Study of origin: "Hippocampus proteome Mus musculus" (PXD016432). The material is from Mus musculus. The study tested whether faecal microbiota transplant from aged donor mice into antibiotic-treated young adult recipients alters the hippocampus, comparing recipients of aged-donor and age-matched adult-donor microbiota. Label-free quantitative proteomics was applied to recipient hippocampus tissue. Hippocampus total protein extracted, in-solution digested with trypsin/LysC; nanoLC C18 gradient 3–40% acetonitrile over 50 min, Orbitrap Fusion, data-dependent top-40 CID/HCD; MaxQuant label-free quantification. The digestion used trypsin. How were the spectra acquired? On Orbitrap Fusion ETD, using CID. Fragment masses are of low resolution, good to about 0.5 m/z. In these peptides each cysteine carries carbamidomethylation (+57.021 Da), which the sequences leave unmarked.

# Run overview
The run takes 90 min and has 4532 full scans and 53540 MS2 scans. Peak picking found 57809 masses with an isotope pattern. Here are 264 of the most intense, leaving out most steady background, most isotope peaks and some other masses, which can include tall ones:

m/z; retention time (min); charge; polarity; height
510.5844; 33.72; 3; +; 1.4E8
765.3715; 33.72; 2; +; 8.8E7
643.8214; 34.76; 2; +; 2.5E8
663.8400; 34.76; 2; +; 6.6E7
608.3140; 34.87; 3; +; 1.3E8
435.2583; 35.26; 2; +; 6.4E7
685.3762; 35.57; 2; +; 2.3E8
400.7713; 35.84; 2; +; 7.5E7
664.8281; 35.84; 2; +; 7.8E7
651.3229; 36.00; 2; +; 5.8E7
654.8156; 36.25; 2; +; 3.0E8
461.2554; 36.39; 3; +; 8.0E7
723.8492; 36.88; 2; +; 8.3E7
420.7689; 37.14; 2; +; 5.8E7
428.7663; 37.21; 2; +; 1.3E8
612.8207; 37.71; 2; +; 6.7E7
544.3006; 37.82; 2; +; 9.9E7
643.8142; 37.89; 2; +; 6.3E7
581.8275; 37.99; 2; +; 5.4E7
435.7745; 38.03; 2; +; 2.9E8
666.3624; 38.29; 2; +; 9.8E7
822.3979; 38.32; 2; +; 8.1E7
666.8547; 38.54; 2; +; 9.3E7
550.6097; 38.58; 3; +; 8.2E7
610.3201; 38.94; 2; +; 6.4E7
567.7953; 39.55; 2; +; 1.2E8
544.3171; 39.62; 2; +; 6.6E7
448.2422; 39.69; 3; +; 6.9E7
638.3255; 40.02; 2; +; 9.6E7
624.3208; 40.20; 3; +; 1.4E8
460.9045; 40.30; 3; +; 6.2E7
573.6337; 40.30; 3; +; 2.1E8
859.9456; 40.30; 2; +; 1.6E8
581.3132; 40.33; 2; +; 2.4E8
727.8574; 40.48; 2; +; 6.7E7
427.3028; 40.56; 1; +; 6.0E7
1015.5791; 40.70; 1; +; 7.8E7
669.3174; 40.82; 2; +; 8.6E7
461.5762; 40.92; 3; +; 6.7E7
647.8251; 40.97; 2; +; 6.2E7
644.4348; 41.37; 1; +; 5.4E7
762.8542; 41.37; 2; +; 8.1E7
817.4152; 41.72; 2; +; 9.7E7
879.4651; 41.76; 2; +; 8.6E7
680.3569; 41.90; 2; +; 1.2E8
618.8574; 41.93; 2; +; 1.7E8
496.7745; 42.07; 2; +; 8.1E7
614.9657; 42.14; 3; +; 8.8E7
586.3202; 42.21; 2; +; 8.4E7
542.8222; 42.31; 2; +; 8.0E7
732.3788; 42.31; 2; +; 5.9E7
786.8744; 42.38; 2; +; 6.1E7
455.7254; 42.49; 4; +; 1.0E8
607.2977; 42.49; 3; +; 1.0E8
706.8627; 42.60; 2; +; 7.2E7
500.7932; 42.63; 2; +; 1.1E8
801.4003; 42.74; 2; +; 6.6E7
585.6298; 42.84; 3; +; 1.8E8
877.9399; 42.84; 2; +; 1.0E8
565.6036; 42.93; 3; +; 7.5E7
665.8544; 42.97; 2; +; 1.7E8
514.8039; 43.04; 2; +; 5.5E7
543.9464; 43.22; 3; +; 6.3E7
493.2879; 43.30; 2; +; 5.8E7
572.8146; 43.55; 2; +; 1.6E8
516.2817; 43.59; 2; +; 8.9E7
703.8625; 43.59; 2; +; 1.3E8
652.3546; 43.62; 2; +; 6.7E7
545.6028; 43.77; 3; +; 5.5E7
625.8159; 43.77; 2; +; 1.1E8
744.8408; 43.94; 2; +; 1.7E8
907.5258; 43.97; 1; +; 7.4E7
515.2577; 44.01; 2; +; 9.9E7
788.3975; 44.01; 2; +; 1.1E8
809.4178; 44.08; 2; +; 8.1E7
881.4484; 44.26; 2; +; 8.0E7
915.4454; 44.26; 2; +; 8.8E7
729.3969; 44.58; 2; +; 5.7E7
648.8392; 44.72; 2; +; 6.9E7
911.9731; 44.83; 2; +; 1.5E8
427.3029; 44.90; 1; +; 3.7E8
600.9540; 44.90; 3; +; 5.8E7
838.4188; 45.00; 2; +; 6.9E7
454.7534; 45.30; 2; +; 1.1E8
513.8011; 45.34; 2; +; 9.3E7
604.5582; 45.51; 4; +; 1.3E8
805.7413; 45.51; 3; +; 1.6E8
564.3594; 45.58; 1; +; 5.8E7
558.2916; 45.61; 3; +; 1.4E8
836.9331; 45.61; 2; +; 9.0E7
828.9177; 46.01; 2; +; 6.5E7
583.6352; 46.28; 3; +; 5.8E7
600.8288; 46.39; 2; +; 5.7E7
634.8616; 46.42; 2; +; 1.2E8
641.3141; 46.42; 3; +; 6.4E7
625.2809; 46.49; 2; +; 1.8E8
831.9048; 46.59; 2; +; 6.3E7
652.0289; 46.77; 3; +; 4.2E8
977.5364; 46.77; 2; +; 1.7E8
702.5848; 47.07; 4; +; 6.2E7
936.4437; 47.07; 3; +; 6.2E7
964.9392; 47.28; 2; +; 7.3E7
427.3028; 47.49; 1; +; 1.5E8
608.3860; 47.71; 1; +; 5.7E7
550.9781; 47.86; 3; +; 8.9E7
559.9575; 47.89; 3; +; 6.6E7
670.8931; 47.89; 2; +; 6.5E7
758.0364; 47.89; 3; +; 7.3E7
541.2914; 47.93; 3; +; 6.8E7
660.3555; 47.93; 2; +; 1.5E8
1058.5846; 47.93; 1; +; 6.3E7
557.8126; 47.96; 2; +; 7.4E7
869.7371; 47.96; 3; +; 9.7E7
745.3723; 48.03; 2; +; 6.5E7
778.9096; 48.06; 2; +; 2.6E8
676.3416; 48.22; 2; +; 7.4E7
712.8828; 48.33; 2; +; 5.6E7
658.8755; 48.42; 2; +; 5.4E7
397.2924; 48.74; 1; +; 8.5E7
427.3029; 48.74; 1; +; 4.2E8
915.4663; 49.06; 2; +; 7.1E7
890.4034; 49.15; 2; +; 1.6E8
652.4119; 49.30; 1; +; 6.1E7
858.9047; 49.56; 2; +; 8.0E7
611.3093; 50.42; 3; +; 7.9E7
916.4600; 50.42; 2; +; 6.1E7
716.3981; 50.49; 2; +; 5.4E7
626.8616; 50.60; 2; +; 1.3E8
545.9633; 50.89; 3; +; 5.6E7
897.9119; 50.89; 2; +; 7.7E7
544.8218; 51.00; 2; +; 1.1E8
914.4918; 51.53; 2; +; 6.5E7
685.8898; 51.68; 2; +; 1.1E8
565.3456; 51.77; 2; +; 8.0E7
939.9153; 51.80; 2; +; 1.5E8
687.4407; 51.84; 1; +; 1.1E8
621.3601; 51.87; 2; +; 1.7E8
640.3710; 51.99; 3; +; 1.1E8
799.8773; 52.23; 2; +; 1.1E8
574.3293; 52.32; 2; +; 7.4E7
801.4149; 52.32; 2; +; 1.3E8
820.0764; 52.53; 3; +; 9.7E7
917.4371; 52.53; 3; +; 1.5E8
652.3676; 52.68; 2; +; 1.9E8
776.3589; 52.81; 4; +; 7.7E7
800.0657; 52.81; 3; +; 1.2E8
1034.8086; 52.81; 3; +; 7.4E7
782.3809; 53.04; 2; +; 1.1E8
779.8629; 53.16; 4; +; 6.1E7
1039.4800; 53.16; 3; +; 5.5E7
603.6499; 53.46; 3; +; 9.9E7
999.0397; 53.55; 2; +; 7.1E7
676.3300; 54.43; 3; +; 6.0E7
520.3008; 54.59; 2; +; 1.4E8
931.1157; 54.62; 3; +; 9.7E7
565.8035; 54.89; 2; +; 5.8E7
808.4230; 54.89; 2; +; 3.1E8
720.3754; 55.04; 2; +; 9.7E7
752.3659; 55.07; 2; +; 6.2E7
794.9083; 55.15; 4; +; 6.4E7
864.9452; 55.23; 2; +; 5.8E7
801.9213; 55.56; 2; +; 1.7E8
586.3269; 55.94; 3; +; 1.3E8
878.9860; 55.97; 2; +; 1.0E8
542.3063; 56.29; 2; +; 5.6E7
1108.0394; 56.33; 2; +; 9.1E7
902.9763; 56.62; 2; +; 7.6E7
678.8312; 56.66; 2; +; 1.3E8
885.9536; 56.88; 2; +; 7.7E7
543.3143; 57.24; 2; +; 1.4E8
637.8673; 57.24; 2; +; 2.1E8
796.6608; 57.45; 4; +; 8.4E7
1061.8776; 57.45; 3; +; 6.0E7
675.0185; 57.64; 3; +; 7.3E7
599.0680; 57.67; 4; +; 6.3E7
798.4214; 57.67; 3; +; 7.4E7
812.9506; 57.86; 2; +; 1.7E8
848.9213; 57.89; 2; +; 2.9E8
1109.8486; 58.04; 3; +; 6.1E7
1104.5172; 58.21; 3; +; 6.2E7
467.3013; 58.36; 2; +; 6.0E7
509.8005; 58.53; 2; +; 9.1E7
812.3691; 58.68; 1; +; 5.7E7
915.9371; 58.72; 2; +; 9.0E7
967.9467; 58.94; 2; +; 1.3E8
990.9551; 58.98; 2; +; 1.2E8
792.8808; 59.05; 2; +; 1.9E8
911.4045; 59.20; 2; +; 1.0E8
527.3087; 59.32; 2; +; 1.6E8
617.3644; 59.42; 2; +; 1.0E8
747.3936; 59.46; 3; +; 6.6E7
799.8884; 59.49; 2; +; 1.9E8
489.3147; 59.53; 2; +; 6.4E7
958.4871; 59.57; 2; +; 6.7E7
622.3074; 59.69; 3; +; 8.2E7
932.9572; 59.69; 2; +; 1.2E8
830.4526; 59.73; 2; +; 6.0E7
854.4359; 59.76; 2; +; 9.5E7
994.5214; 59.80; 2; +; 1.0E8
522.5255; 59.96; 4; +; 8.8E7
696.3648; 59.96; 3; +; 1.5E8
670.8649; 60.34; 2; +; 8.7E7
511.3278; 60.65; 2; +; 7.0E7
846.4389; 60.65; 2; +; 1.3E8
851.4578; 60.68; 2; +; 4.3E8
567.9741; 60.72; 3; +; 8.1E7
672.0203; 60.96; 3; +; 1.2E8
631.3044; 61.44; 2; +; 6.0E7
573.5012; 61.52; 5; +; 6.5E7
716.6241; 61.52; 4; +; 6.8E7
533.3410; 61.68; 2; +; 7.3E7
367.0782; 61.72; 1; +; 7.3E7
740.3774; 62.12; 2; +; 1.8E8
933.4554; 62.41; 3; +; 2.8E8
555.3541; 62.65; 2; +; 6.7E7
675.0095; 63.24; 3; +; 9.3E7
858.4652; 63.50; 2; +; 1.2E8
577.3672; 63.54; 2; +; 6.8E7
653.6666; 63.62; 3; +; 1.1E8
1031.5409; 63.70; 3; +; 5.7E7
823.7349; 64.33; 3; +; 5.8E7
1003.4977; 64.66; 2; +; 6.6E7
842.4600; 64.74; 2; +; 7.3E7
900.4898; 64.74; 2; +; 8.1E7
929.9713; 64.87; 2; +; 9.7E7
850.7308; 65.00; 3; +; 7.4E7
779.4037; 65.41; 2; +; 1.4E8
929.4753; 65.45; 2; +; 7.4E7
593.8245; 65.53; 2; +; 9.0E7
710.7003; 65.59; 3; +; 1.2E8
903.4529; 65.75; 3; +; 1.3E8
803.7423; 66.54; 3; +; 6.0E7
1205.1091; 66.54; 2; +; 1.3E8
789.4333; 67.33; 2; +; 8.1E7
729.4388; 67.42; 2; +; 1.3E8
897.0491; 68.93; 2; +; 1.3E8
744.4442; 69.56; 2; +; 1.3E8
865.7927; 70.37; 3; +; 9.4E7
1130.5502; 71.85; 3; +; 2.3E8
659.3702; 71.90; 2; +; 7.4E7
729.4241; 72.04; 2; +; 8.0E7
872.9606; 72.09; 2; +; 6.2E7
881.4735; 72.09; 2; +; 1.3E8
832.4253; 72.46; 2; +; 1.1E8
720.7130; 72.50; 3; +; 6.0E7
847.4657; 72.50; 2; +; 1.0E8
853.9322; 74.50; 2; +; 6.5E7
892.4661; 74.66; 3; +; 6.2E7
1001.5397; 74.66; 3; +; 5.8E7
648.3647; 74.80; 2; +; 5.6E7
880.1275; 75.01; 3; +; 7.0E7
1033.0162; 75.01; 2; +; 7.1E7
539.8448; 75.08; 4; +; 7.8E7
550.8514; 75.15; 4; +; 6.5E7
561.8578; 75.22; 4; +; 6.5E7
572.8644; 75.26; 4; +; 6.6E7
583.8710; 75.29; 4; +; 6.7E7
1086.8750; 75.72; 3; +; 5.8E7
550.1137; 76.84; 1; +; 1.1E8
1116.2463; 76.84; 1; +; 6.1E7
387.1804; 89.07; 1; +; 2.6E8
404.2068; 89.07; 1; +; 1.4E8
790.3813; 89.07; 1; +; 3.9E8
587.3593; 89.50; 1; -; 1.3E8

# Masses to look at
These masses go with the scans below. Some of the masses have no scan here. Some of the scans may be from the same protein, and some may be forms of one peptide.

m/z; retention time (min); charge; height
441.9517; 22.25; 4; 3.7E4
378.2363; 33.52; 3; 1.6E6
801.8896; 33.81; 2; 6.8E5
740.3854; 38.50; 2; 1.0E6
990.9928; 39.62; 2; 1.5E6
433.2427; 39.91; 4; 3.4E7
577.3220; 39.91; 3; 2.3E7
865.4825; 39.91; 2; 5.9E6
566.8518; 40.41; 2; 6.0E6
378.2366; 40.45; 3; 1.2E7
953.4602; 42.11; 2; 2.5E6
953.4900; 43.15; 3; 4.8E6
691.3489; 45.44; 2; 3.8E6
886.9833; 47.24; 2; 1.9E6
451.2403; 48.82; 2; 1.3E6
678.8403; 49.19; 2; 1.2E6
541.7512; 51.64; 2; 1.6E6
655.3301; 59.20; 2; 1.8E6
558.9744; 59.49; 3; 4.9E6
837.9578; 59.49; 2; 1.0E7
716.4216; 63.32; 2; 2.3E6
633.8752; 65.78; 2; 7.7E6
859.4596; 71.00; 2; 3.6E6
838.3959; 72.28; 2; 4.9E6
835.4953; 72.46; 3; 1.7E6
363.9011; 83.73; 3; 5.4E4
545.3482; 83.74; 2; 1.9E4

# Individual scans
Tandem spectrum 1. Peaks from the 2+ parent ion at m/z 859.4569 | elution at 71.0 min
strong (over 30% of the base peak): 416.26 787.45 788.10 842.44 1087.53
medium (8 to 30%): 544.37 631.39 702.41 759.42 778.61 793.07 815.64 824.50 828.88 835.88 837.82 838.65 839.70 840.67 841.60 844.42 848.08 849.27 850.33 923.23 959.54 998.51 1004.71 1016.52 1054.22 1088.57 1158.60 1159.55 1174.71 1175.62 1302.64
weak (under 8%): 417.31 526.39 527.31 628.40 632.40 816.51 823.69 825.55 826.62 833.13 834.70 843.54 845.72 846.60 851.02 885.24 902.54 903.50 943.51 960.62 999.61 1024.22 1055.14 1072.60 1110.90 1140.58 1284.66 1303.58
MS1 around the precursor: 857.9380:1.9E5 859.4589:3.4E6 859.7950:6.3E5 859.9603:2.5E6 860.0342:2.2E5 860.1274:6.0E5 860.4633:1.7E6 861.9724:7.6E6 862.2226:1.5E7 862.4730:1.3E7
Peaks accounted for: y4+ = 416.26, y5+ +Q = 544.37, y6+ +S = 631.39, y7+ +A = 702.41, y9+ +SL = 902.54, y10+ +G = 959.54, y11+ +L = 1072.60, y16++ = 787.45, b7+ = 759.42, b9+ +GS = 903.50, b10+ +L = 1016.52, b11+ +A = 1087.53, b12+ +S = 1174.71, b13+ +Q = 1302.64, y5-H2O+ = 526.39, y16-H2O++ = 778.61, b6-H2O+ = 628.40, b10-H2O+ = 998.51, b13-H2O+ = 1284.66, parent-H2O++ = 850.33, y4+ M+1 = 417.31, y6+ M+1 = 632.40, y10+ M+1 = 960.62, b10-H2O+ M+1 = 999.61, b11+ M+1 = 1088.57, b12+ M+1 = 1175.62, b13+ M+1 = 1303.58
Assignment: (carb)-TPIGSFLGSLASQPATK 90%
Protein: Acetyl-CoA acetyltransferase, mitochondrial (Acat1, Q8QZT1)

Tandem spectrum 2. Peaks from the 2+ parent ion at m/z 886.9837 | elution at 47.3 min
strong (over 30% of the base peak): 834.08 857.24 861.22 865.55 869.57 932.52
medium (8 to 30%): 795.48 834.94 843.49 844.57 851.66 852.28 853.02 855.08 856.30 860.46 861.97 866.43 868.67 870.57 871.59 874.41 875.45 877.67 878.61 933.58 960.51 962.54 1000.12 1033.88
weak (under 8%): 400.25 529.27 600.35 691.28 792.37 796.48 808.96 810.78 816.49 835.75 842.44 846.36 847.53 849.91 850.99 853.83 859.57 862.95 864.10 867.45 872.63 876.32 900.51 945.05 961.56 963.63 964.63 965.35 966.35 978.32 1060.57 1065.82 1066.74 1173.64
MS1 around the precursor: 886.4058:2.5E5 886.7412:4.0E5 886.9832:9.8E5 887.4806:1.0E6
Peaks accounted for: y6+ = 795.48, y7+ +H = 932.52, y8+ +K = 1060.57, y9+ +L = 1173.64, y14++ = 808.96, b4+ = 400.25, b5+ +E = 529.27, b6+ +A = 600.35, b9-H2O+ = 960.51, y6+ M+1 = 796.48, y7+ M+1 = 933.58
Assignment: (carb)-ITAAEALKHPWISHR 35%
Protein: Calcium/calmodulin-dependent protein kinase type II subunit alpha (Camk2a, P11798), if the peptide is right

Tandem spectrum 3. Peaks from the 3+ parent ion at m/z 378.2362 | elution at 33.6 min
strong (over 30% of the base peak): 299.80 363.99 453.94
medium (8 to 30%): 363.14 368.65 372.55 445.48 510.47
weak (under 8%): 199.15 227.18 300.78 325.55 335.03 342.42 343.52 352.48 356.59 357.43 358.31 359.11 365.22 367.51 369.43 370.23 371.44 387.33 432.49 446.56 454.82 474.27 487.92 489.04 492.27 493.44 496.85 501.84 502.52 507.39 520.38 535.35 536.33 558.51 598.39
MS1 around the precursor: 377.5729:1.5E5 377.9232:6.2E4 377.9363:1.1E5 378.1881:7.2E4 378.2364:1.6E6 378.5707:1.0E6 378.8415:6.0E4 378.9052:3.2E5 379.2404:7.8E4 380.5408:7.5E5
Peaks accounted for: y5++ = 299.80, y6++ +H = 368.65, y7++ +K(carb) = 453.94, y8++ +L = 510.47, b2+ +LL = 227.18, b4+ +K(carb)H = 535.35, y7-NH3++ = 445.48, a2+ = 199.15, parent-H2O+++ = 372.55, b4+ M+1 = 536.33
Assignment: LLK(carb)HPNIVR 60%; or (carb)-LLKHPNIVR 30%
The site of the modification is ambiguous.
Protein: Calcium/calmodulin-dependent protein kinase type II subunit alpha (Camk2a, P11798) (or a close relative)

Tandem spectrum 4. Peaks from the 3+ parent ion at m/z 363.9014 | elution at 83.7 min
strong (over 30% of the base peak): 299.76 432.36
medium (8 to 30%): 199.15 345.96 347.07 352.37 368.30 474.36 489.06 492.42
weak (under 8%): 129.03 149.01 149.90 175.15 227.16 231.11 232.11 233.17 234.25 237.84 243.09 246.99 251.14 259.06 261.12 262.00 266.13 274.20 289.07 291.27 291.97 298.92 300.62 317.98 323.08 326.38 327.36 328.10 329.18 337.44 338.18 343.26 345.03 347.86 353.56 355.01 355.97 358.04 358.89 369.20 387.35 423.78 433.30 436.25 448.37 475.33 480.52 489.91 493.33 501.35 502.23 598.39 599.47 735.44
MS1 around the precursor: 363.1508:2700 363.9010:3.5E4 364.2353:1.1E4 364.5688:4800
Peaks accounted for: y2+ +VR = 274.20, y3+ +I = 387.35, y5+ +PN = 598.39, y5++ = 299.76, y6+ +H = 735.44, y6++ = 368.30, y7++ +K = 432.36, y8++ +L = 489.06, b2+ +LL = 227.16, b4+ +KH = 492.42, b6++ +PN = 352.37, b4-H2O+ = 474.36, a2+ = 199.15, a3+ = 327.36, b4+ M+1 = 493.33, y5+ M+1 = 599.47
Assignment: LLKHPNIVR 99%
Protein: Calcium/calmodulin-dependent protein kinase type II subunit alpha (Camk2a, P11798) (or a close relative)

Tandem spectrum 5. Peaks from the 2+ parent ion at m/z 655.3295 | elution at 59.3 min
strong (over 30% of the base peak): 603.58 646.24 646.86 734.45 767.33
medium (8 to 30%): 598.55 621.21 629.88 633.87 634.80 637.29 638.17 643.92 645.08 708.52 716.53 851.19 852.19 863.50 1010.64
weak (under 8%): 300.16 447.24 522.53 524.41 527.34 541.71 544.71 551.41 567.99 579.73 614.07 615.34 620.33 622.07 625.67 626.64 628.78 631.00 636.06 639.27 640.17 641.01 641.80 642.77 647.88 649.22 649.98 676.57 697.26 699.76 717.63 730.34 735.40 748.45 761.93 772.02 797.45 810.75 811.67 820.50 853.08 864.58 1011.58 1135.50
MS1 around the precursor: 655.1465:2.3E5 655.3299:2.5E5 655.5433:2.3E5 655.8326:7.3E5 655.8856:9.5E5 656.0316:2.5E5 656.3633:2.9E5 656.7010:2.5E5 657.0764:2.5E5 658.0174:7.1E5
Peaks accounted for: y6+ = 748.45, y7+ +D = 863.50, y8+ +F = 1010.64, y11++ +GGA = 598.55, b4+ = 300.16, b5+ +F = 447.24, b11+ = 1135.50, y6-H2O+ = 730.34, parent-H2O++ = 646.24, y7+ M+1 = 864.58, y8+ M+1 = 1011.58
Assignment: (carb)-AGGAFDPYTLVR 85%
Protein: Synaptogyrin-1 (Syngr1, O55100)

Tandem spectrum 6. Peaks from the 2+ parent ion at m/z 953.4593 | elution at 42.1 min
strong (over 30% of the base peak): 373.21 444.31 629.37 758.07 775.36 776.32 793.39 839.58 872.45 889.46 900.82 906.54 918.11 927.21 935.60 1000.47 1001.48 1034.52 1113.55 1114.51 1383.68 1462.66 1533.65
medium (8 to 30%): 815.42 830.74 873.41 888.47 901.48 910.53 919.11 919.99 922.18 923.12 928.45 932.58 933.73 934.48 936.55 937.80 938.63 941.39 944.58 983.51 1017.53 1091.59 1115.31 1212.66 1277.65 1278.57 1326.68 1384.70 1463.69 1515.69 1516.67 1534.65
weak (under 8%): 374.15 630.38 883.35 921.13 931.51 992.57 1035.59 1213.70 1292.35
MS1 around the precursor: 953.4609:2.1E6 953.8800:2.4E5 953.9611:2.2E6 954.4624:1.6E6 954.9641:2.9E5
Peaks accounted for: y3+ +PTR = 373.21, y4+ +A = 444.31, y6+ +GQ = 629.37, y8+ +GE = 815.42, y9+ +G = 872.45, y10+ +Q = 1000.47, y11+ +I = 1113.55, y12+ +V = 1212.66, y13+ +N = 1326.68, y14+ +G = 1383.68, y15++ +M = 758.07, y16++ +Y = 839.58, b7+ = 793.39, b8+ +I = 906.54, b9+ +Q = 1034.52, b10+ +G = 1091.59, b12+ +GE = 1277.65, b14+ +GQ = 1462.66, b15+ +A = 1533.65, y10-NH3+ = 983.51, b7-H2O+ = 775.36, b8-H2O+ = 888.47, b9-NH3+ = 1017.53, b15-H2O+ = 1515.69, parent-H2O++ = 944.58, y6+ M+1 = 630.38, y9+ M+1 = 873.41, y10+ M+1 = 1001.48, b9+ M+1 = 1035.59, y11+ M+1 = 1114.51, y12+ M+1 = 1213.70, b12+ M+1 = 1278.57, y14+ M+1 = 1384.70, b14+ M+1 = 1463.69, b15+ M+1 = 1534.65
Assignment: EVYMGNVIQGGEGQAPTR 99%
Protein: Acetyl-CoA acetyltransferase, mitochondrial (Acat1, Q8QZT1)

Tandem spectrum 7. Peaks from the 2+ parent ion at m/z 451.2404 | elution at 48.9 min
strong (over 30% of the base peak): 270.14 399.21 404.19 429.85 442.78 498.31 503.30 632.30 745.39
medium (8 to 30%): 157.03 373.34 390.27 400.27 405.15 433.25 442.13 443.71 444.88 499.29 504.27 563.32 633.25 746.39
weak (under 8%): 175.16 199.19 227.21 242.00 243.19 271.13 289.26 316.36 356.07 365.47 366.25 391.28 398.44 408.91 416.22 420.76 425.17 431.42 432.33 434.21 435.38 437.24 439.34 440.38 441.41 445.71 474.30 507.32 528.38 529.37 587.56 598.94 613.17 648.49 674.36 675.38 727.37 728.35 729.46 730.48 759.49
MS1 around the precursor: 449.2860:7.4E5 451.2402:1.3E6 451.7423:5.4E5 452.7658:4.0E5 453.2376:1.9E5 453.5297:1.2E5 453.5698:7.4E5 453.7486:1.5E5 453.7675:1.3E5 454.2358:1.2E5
Peaks accounted for: y1+ +R = 175.16, y2+ +N = 289.26, y3+ +D = 404.19, y4+ +V = 503.30, y5+ +E = 632.30, y6+ +L = 745.39, y6++ = 373.34, b1+ +(carb)-L = 157.03, b2+ +L = 270.14, b3+ +E = 399.21, b4+ +V = 498.31, parent-H2O++ = 442.13, b3+ M+1 = 400.27, y3+ M+1 = 405.15, b4+ M+1 = 499.29, y4+ M+1 = 504.27, y5+ M+1 = 633.25, y6+ M+1 = 746.39
Assignment: (carb)-LLEVDNR 90%
Protein: Cytochrome c oxidase subunit 2 (Mtco2, P00405)

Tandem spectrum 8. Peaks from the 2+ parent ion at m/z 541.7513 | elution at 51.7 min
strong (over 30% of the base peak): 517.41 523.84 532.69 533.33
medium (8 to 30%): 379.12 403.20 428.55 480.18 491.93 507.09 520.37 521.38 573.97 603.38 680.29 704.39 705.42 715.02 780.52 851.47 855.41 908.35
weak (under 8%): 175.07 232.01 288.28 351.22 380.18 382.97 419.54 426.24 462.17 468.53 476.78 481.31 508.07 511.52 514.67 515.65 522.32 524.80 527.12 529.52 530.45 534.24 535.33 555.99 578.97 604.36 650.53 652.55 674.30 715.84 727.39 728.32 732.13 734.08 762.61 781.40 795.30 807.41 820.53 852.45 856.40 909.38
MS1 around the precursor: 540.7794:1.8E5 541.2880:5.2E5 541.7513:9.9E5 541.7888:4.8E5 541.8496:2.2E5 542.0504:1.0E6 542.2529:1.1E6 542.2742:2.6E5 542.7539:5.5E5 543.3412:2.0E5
Peaks accounted for: y1+ +R = 175.07, y2+ +L = 288.28, y3+ +D = 403.20, y5+ +AE = 603.38, y6+ +T = 704.39, y7+ +F = 851.47, y7++ = 426.24, y8++ +M = 491.93, b2+ +(carb)-GM = 232.01, b3+ +F = 379.12, b4+ +T = 480.18, b6+ +AE = 680.29, b7+ +D = 795.30, b8+ +L = 908.35, b4-H2O+ = 462.17, a3+ = 351.22, parent-H2O++ = 532.69, b3+ M+1 = 380.18, b4+ M+1 = 481.31, y5+ M+1 = 604.36, y6+ M+1 = 705.42, y7+ M+1 = 852.45, b8+ M+1 = 909.38
Assignment: (carb)-GMFTAEDLR 90%
Protein: V-type proton ATPase subunit F (Atp6v1f, Q9D1K2)

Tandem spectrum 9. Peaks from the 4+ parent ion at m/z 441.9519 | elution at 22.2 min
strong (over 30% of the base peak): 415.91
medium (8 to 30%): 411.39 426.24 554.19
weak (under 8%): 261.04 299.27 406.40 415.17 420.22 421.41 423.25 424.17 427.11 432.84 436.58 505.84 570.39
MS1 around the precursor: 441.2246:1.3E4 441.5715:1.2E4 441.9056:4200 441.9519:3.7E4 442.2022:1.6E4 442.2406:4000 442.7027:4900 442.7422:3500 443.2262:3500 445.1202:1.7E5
Peaks accounted for: -
Assignment: not identified

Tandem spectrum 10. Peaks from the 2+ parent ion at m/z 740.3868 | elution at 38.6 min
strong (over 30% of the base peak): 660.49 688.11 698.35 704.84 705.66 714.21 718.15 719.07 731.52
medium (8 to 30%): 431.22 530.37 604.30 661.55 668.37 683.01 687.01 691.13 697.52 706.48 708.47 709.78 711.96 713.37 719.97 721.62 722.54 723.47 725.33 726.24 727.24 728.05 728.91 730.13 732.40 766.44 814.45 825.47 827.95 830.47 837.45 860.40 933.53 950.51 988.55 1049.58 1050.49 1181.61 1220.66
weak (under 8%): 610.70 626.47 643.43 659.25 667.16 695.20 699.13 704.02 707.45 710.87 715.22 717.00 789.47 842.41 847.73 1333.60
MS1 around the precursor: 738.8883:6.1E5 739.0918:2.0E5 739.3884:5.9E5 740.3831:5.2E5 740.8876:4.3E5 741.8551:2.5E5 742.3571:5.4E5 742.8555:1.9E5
Peaks accounted for: y7+ = 766.44, y8+ +A = 837.45, y9+ +L = 950.51, y10+ +V = 1049.58, y11+ +K(carb) = 1220.66, y11++ = 610.70, y12++ +V = 660.49, b3+ +CVK(carb) = 431.22, b4+ +V = 530.37, b5+ +L = 643.43, b12+ = 1333.60, y9-NH3+ = 933.53, b5-NH3+ = 626.47, parent-H2O++ = 731.52, y10+ M+1 = 1050.49
Assignment: CVK(carb)VLAGQEYAAK 75%; or (carb)-CVKVLAGQEYAAK 15%
The site of the modification is ambiguous.
Protein: Calcium/calmodulin-dependent protein kinase type II subunit alpha (Camk2a, P11798)

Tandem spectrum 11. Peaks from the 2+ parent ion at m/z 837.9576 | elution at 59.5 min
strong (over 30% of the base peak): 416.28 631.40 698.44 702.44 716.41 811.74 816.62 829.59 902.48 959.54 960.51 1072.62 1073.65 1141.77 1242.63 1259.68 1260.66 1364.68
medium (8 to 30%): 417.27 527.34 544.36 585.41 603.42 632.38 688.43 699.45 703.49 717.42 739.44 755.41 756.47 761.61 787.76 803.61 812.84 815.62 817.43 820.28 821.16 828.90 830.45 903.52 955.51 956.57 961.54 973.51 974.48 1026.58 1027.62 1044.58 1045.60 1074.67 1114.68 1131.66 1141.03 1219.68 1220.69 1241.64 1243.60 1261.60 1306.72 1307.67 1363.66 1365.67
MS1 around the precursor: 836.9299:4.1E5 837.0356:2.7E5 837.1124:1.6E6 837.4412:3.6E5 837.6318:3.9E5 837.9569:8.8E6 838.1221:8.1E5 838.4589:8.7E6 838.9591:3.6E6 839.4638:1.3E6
Relative to scan 1, the neutral mass is about 43.00 Da lighter. Shared peaks include that scan's y4+, y5+, y6+, y7+, y9+, y10+, y11+ and y16++. Moved by the same mass: scan 1's b7+ to 716.41, b10+ to 973.51, b11+ to 1044.58, b12+ to 1131.66, b13+ to 1259.68.
Peaks accounted for: y4+ = 416.28, y5+ +Q = 544.36, y6+ +S = 631.40, y7+ +A = 702.44, y8+ +L = 815.62, y9+ +S = 902.48, y10+ +G = 959.54, y11+ +L = 1072.62, y12+ +F = 1219.68, y13+ +S = 1306.72, y14+ +G = 1363.66, y16++ +PI = 787.76, b6+ = 603.42, b7+ +L = 716.41, b10+ +GSL = 973.51, b11+ +A = 1044.58, b12+ +S = 1131.66, b13+ +Q = 1259.68, y5-NH3+ = 527.34, b6-H2O+ = 585.41, b7-H2O+ = 698.44, b8-H2O+ = 755.41, b10-H2O+ = 955.51, b11-H2O+ = 1026.58, b13-H2O+ = 1241.64, b13-NH3+ = 1242.63, a7+ = 688.43, parent-H2O++ = 828.90, y4+ M+1 = 417.27, y6+ M+1 = 632.38, b7-H2O+ M+1 = 699.45, y7+ M+1 = 703.49, b8-H2O+ M+1 = 756.47, y9+ M+1 = 903.52, b10-H2O+ M+1 = 956.57, b10+ M+1 = 974.48, b11-H2O+ M+1 = 1027.62, b13-NH3+ M+1 = 1243.60
Assignment: TPIGSFLGSLASQPATK 99%
Protein: Acetyl-CoA acetyltransferase, mitochondrial (Acat1, Q8QZT1)

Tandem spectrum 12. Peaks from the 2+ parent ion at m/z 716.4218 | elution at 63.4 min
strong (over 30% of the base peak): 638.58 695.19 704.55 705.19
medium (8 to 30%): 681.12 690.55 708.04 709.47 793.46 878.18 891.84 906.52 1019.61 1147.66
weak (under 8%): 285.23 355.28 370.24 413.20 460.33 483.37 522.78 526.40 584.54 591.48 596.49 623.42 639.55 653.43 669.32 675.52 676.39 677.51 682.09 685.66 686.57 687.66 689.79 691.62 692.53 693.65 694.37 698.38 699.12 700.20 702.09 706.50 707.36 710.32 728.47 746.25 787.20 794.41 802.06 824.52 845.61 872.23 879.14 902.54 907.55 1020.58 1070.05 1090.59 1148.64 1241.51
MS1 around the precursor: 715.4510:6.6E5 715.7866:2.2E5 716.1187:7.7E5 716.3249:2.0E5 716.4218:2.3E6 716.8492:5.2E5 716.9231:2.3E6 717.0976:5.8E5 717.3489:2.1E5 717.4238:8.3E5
Peaks accounted for: y4+ = 460.33, y5+ +M = 591.48, y6+ +T = 692.53, y7+ +T = 793.46, y8+ +L = 906.52, y9+ +I = 1019.61, y10+ +A = 1090.59, y11+ +G = 1147.66, y12++ +K = 638.58, b2+ +(carb)-LK = 285.23, b4+ +GA = 413.20, b5+ +I = 526.40, b8-NH3+ = 824.52, y6+ M+1 = 693.65, y7+ M+1 = 794.41, y8+ M+1 = 907.55, y9+ M+1 = 1020.58, y11+ M+1 = 1148.64
Assignment: (carb)-LKGAILTTMLATR 90%
Protein: Calcium/calmodulin-dependent protein kinase type II subunit alpha (Camk2a, P11798) (or a close relative)

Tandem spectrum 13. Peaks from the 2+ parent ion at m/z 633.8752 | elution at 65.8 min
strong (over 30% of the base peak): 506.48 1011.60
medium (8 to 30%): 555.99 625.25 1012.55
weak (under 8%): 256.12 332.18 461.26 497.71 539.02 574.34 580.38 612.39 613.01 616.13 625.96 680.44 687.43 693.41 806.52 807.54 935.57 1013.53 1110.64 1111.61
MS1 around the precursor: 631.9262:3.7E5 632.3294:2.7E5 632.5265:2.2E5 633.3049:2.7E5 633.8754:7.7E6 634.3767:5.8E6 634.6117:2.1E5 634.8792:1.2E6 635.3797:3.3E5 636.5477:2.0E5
Peaks accounted for: y3+ +QGK = 332.18, y4+ +E = 461.26, y5+ +L = 574.34, y6+ +L = 687.43, y9+ +PNI = 1011.60, y9++ = 506.48, y10+ +V = 1110.64, y10++ = 555.99, b2+ +(carb)-IV = 256.12, b5+ +PNI = 580.38, b6+ +L = 693.41, b7+ +L = 806.52, b8+ +E = 935.57, b7+ M+1 = 807.54, y9+ M+1 = 1012.55, y10+ M+1 = 1111.61
Assignment: (carb)-IVPNILLEQGK 85%
Protein: Citrate synthase, mitochondrial (Cs, Q9CZU6)

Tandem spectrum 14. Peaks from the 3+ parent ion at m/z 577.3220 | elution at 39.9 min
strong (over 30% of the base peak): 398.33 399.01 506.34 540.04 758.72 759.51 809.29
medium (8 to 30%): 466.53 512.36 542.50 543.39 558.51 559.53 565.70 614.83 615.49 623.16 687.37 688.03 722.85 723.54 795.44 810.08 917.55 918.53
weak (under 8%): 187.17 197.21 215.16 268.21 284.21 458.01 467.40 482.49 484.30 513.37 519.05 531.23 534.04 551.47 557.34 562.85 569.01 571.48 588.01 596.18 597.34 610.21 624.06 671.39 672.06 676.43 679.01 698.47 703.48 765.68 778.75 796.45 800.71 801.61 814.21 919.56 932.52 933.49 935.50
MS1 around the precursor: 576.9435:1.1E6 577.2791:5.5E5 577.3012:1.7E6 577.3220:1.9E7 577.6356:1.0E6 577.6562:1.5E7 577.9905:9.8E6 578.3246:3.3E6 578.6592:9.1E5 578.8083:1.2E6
Peaks accounted for: y3+ +SHR = 399.01, y4+ +I = 512.36, y5+ +W = 698.47, y6+ +P = 795.44, y6++ = 398.33, y7+ +H = 932.52, y7++ = 466.53, y10++ +ALK = 623.16, y11++ +E = 687.37, y12++ +A = 722.85, y13++ +A = 758.72, y13+++ = 506.34, y14++ +T = 809.29, y14+++ = 540.04, b2+ +IT = 215.16, b6+ = 557.34, b9+ +LKH = 935.50, b2-H2O+ = 197.21, b3-H2O+ = 268.21, b9-H2O+ = 917.55, a2+ = 187.17, y4+ M+1 = 513.37, y6+ M+1 = 796.45, y7+ M+1 = 933.49
Assignment: ITAAEALKHPWISHR 99%
Protein: Calcium/calmodulin-dependent protein kinase type II subunit alpha (Camk2a, P11798)

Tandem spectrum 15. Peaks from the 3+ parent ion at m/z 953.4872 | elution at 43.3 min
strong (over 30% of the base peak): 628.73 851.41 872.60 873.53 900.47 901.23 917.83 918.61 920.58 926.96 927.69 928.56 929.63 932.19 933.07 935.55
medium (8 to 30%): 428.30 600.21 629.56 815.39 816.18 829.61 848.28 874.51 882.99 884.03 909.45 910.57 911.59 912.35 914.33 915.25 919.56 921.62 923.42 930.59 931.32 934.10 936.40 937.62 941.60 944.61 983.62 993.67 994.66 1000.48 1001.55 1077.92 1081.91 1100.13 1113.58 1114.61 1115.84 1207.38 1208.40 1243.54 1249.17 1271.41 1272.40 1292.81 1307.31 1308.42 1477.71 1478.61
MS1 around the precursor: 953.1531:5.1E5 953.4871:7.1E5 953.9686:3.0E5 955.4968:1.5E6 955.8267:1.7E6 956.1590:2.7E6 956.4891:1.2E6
Peaks accounted for: y8+ = 815.39, y9+ +G = 872.60, y10+ +Q = 1000.48, y11+ +I = 1113.58, b23++ = 1208.40, b24++ +A = 1243.54, b24+++ = 829.61, b9-NH3+ = 935.55, b9-NH3+ M+1 = 936.40, y10+ M+1 = 1001.55
Assignment: AGIPKEEVKEVYMGN(deam)VIQGGEGQAPTR 35%; or AGIPKEEVKEVYMGNVIQGGEGQAPTR isolated at M+1 30%
Protein: Acetyl-CoA acetyltransferase, mitochondrial (Acat1, Q8QZT1), if the peptide is right

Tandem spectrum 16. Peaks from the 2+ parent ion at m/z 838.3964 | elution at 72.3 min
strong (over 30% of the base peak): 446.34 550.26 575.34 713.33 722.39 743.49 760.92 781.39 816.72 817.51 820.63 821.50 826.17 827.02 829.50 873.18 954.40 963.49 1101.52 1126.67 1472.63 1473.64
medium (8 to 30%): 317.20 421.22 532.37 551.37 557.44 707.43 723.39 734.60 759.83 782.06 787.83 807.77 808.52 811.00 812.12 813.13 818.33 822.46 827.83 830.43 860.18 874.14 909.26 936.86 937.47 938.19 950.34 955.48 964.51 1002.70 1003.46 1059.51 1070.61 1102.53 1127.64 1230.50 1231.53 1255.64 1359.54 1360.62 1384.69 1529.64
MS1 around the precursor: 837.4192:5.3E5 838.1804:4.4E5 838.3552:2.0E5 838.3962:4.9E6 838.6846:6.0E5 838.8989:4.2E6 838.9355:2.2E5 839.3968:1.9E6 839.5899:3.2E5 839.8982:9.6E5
Peaks accounted for: y3+ +LGK = 317.20, y4+ +E = 446.34, y5+ +E = 575.34, y6+ +F = 722.39, y8+ +QL = 963.49, y9+ +Y = 1126.67, y10+ +E = 1255.64, y11+ +E = 1384.69, y12++ +T = 743.49, b3+ +(carb)-FTE = 421.22, b4+ +E = 550.26, b5+ +Y = 713.33, b7+ +QL = 954.40, b8+ +F = 1101.52, b9+ +E = 1230.50, b10+ +E = 1359.54, b11+ +L = 1472.63, b12+ +G = 1529.64, b4-H2O+ = 532.37, b7-NH3+ = 937.47, parent-H2O++ = 829.50, b4+ M+1 = 551.37, y6+ M+1 = 723.39, b7+ M+1 = 955.48, y8+ M+1 = 964.51, b8+ M+1 = 1102.53, y9+ M+1 = 1127.64, b9+ M+1 = 1231.53, b10+ M+1 = 1360.62, b11+ M+1 = 1473.64
Assignment: (carb)-FTEEYQLFEELGK 90%
Protein: Calcium/calmodulin-dependent protein kinase type II subunit alpha (Camk2a, P11798)

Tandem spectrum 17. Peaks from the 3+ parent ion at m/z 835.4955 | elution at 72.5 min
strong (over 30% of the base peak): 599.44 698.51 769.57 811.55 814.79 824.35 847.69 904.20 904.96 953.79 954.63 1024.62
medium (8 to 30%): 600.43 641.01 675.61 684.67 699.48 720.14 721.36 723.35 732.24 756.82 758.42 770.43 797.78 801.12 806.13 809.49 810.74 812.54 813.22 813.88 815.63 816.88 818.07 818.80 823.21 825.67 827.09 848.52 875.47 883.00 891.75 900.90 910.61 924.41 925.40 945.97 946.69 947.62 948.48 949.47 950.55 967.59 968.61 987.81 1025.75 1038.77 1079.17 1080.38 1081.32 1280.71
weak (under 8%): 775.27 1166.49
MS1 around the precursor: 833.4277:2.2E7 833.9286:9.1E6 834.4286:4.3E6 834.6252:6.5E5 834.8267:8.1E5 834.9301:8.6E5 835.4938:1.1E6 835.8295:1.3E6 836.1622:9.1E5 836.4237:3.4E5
Peaks accounted for: y5+ = 599.44, y6+ +V = 698.51, y7+ +L = 811.55, y8+ +V = 910.61, y9+ +G = 967.59, y10+ +G = 1024.62, b11+ = 1280.71, b11++ = 641.01, b12++ +S = 684.67, b14++ +IG = 769.57, b16++ +GV = 847.69, b17++ +L = 904.20, b18++ +V = 953.79, y22-NH3++ = 1166.49, y5+ M+1 = 600.43, y6+ M+1 = 699.48, y7+ M+1 = 812.54, y9+ M+1 = 968.61, y10+ M+1 = 1025.75
Assignment: (carb)-IKPTTLQVENISIGGVLVPLELK 25%
Protein: CB1 cannabinoid receptor-interacting protein 1 (Cnrip1, Q5M8N0), if the peptide is right

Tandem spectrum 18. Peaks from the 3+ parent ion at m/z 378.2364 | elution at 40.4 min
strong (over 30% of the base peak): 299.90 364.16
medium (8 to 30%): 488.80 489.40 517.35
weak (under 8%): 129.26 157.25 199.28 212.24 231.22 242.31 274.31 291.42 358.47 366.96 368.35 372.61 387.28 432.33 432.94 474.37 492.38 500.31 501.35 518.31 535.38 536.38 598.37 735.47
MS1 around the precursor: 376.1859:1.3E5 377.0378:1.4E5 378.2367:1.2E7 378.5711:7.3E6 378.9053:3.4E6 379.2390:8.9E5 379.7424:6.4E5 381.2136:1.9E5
Against scan 4, this peptide measures about 43.01 Da heavier. Shared peaks include that scan's y3+, y5+, y5++, y6+, y6++, y7++ and y8++. Moved by the same mass: scan 4's b4+ to 535.38.
Peaks accounted for: y3+ +IVR = 387.28, y4+ +N = 501.35, y5+ +P = 598.37, y5++ = 299.90, y6+ +H = 735.47, y6++ = 368.35, y7++ +K = 432.33, y8++ +L = 488.80, b4+ = 535.38, b4-H2O+ = 517.35, b4+ M+1 = 536.38
Assignment: (carb)-LLKHPNIVR 90%
Protein: Calcium/calmodulin-dependent protein kinase type II subunit alpha (Camk2a, P11798) (or a close relative)

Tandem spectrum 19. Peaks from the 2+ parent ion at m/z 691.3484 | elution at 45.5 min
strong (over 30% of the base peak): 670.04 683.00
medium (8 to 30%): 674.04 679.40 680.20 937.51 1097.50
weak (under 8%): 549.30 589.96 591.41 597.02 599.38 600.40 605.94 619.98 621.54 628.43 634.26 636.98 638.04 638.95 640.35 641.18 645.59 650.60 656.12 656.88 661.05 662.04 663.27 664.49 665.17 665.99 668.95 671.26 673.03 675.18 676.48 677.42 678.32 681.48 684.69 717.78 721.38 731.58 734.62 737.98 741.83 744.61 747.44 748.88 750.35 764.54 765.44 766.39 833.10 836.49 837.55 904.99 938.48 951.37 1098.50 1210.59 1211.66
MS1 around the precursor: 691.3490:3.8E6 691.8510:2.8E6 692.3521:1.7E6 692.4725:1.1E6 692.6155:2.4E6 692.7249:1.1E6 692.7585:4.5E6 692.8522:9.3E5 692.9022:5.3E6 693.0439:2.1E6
Peaks accounted for: y4+ = 549.30, y5+ +E = 678.32, y6+ +S = 765.44, y7+ +A = 836.49, y8+ +T = 937.51, y9+ +C = 1097.50, y10+ +I = 1210.59, y10++ = 605.94, b5-H2O+ = 599.38, y6+ M+1 = 766.39, y7+ M+1 = 837.55, y8+ M+1 = 938.48, y9+ M+1 = 1098.50, y10+ M+1 = 1211.66
Assignment: (carb)-KICTASENFLR 85%
Protein: Neuronal membrane glycoprotein M6-a (Gpm6a, P35802)

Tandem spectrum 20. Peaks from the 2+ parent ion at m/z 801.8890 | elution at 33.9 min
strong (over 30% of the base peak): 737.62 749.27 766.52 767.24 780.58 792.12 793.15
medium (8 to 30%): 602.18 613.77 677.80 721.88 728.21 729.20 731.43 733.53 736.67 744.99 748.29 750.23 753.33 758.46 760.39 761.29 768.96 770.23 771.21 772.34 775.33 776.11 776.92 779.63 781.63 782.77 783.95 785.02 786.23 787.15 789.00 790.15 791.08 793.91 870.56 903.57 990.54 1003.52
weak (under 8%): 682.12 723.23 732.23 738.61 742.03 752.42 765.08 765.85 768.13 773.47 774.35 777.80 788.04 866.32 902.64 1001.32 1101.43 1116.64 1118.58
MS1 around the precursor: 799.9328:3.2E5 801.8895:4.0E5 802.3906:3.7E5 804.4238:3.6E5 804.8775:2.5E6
Peaks accounted for: -
Assignment: no reliable match

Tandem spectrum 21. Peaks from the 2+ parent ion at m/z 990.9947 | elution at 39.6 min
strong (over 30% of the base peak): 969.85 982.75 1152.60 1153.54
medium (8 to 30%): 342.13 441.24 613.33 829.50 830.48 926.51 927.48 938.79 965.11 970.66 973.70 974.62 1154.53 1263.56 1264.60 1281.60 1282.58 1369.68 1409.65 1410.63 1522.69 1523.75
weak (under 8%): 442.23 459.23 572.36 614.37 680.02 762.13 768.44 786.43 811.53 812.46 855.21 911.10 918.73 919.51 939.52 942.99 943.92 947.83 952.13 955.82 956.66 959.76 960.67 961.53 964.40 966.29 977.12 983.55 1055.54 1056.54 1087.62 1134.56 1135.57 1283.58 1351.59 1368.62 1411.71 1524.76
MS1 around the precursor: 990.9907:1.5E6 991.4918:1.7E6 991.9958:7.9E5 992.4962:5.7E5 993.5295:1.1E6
Peaks accounted for: y5+ = 613.33, y10+ = 1152.60, y11+ +E = 1281.60, y12+ +K = 1409.65, y13+ +L = 1522.69, y13++ = 762.13, b4+ = 459.23, b5+ +L = 572.36, b12+ = 1368.62, y11-H2O+ = 1263.56, y11-NH3+ = 1264.60, b3-H2O+ = 342.13, b4-H2O+ = 441.24, b12-NH3+ = 1351.59, b7+ or y7+ = 829.50, b8+ or y8+ = 926.51, y5+ M+1 = 614.37, y10+ M+1 = 1153.54, y11+ M+1 = 1282.58
Assignment: (carb)-TQSVLKEPEPTDTTTYK 90%
Protein: NADH dehydrogenase [ubiquinone] flavoprotein 3, mitochondrial (Ndufv3, Q8BK30)

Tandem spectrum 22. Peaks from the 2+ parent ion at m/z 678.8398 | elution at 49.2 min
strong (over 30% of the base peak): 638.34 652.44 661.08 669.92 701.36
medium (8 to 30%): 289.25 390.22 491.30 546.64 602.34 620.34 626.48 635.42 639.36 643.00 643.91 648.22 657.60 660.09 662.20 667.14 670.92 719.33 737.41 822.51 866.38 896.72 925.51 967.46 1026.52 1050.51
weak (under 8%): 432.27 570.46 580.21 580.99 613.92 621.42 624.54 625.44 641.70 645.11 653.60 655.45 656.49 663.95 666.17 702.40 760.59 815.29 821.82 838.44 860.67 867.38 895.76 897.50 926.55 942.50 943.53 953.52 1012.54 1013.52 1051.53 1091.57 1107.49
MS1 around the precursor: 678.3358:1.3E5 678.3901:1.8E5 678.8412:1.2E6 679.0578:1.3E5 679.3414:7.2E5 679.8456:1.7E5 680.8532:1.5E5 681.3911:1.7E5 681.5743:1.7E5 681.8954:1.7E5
Peaks accounted for: y3+ +GGR = 289.25, y4+ +T = 390.22, y5+ +T = 491.30, y6+ +F = 638.34, y7+ +V = 737.41, y9+ +ST = 925.51, y10+ +T = 1026.52, y11++ +L = 570.46, y12++ +S = 613.92, b4+ = 432.27, b6+ +ST = 620.34, b7+ +V = 719.33, b8+ +F = 866.38, b9+ +T = 967.46, b6-H2O+ = 602.34, b7-H2O+ = 701.36, b10-H2O+ = 1050.51, b11-H2O+ = 1107.49, parent-H2O++ = 669.92, y6+ M+1 = 639.36, b7-H2O+ M+1 = 702.40, b8+ M+1 = 867.38, y9+ M+1 = 926.55, b10-H2O+ M+1 = 1051.53
Assignment: (carb)-SSLTSTVFTTGGR 85%
Protein: Tenascin-R (Tnr, Q8BYI9)

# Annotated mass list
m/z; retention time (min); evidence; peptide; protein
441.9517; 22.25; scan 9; unknown; -
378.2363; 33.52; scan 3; LLK(carb)HPNIVR (site uncertain); Camk2a (or a close relative)
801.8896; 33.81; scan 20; unknown; -
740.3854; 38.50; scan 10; CVK(carb)VLAGQEYAAK (site uncertain); Camk2a
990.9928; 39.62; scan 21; (carb)-TQSVLKEPEPTDTTTYK; Ndufv3
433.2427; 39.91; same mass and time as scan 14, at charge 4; ITAAEALKHPWISHR; Camk2a
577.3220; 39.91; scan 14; ITAAEALKHPWISHR; Camk2a
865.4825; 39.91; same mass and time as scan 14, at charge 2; ITAAEALKHPWISHR; Camk2a
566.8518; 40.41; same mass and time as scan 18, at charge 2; (carb)-LLKHPNIVR; Camk2a (or a close relative)
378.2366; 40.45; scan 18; (carb)-LLKHPNIVR; Camk2a (or a close relative)
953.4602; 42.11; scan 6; EVYMGNVIQGGEGQAPTR; Acat1
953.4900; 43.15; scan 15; AGIPKEEVKEVYMGN(deam)VIQGGEGQAPTR (only a guess); Acat1, if the peptide is right
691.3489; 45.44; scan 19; (carb)-KICTASENFLR; Gpm6a
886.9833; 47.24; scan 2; (carb)-ITAAEALKHPWISHR (only a guess); Camk2a, if the peptide is right
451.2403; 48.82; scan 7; (carb)-LLEVDNR; Mtco2
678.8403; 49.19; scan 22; (carb)-SSLTSTVFTTGGR; Tnr
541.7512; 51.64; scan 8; (carb)-GMFTAEDLR; Atp6v1f
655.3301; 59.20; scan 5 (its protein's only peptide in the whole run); (carb)-AGGAFDPYTLVR; Syngr1 (rests on one peptide)
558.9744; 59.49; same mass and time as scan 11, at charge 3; TPIGSFLGSLASQPATK; Acat1
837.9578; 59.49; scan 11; TPIGSFLGSLASQPATK; Acat1
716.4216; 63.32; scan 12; (carb)-LKGAILTTMLATR; Camk2a (or a close relative)
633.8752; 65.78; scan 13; (carb)-IVPNILLEQGK; Cs
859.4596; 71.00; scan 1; (carb)-TPIGSFLGSLASQPATK; Acat1
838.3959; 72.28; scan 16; (carb)-FTEEYQLFEELGK; Camk2a
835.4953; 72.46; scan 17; (carb)-IKPTTLQVENISIGGVLVPLELK (only a guess); Cnrip1, if the peptide is right
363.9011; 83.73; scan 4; LLKHPNIVR; Camk2a (or a close relative)
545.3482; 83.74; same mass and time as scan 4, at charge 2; LLKHPNIVR; Camk2a (or a close relative)

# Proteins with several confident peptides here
- Scans 1, 6 and 11: 2 peptides of Acetyl-CoA acetyltransferase, mitochondrial (Acat1, Q8QZT1). These scans cover residues 47-63 and 85-102 of its 424 residues. Scan 15 may belong here too.
- Scans 3, 4, 10, 12, 14, 16 and 18: 5 peptides of Calcium/calmodulin-dependent protein kinase type II subunit alpha (Camk2a, P11798). These scans cover residues 9-21, 30-42, 66-74, 260-274 and 299-311 of its 478 residues. 2 of the peptides could also come from a close relative. Scan 2 may belong here too.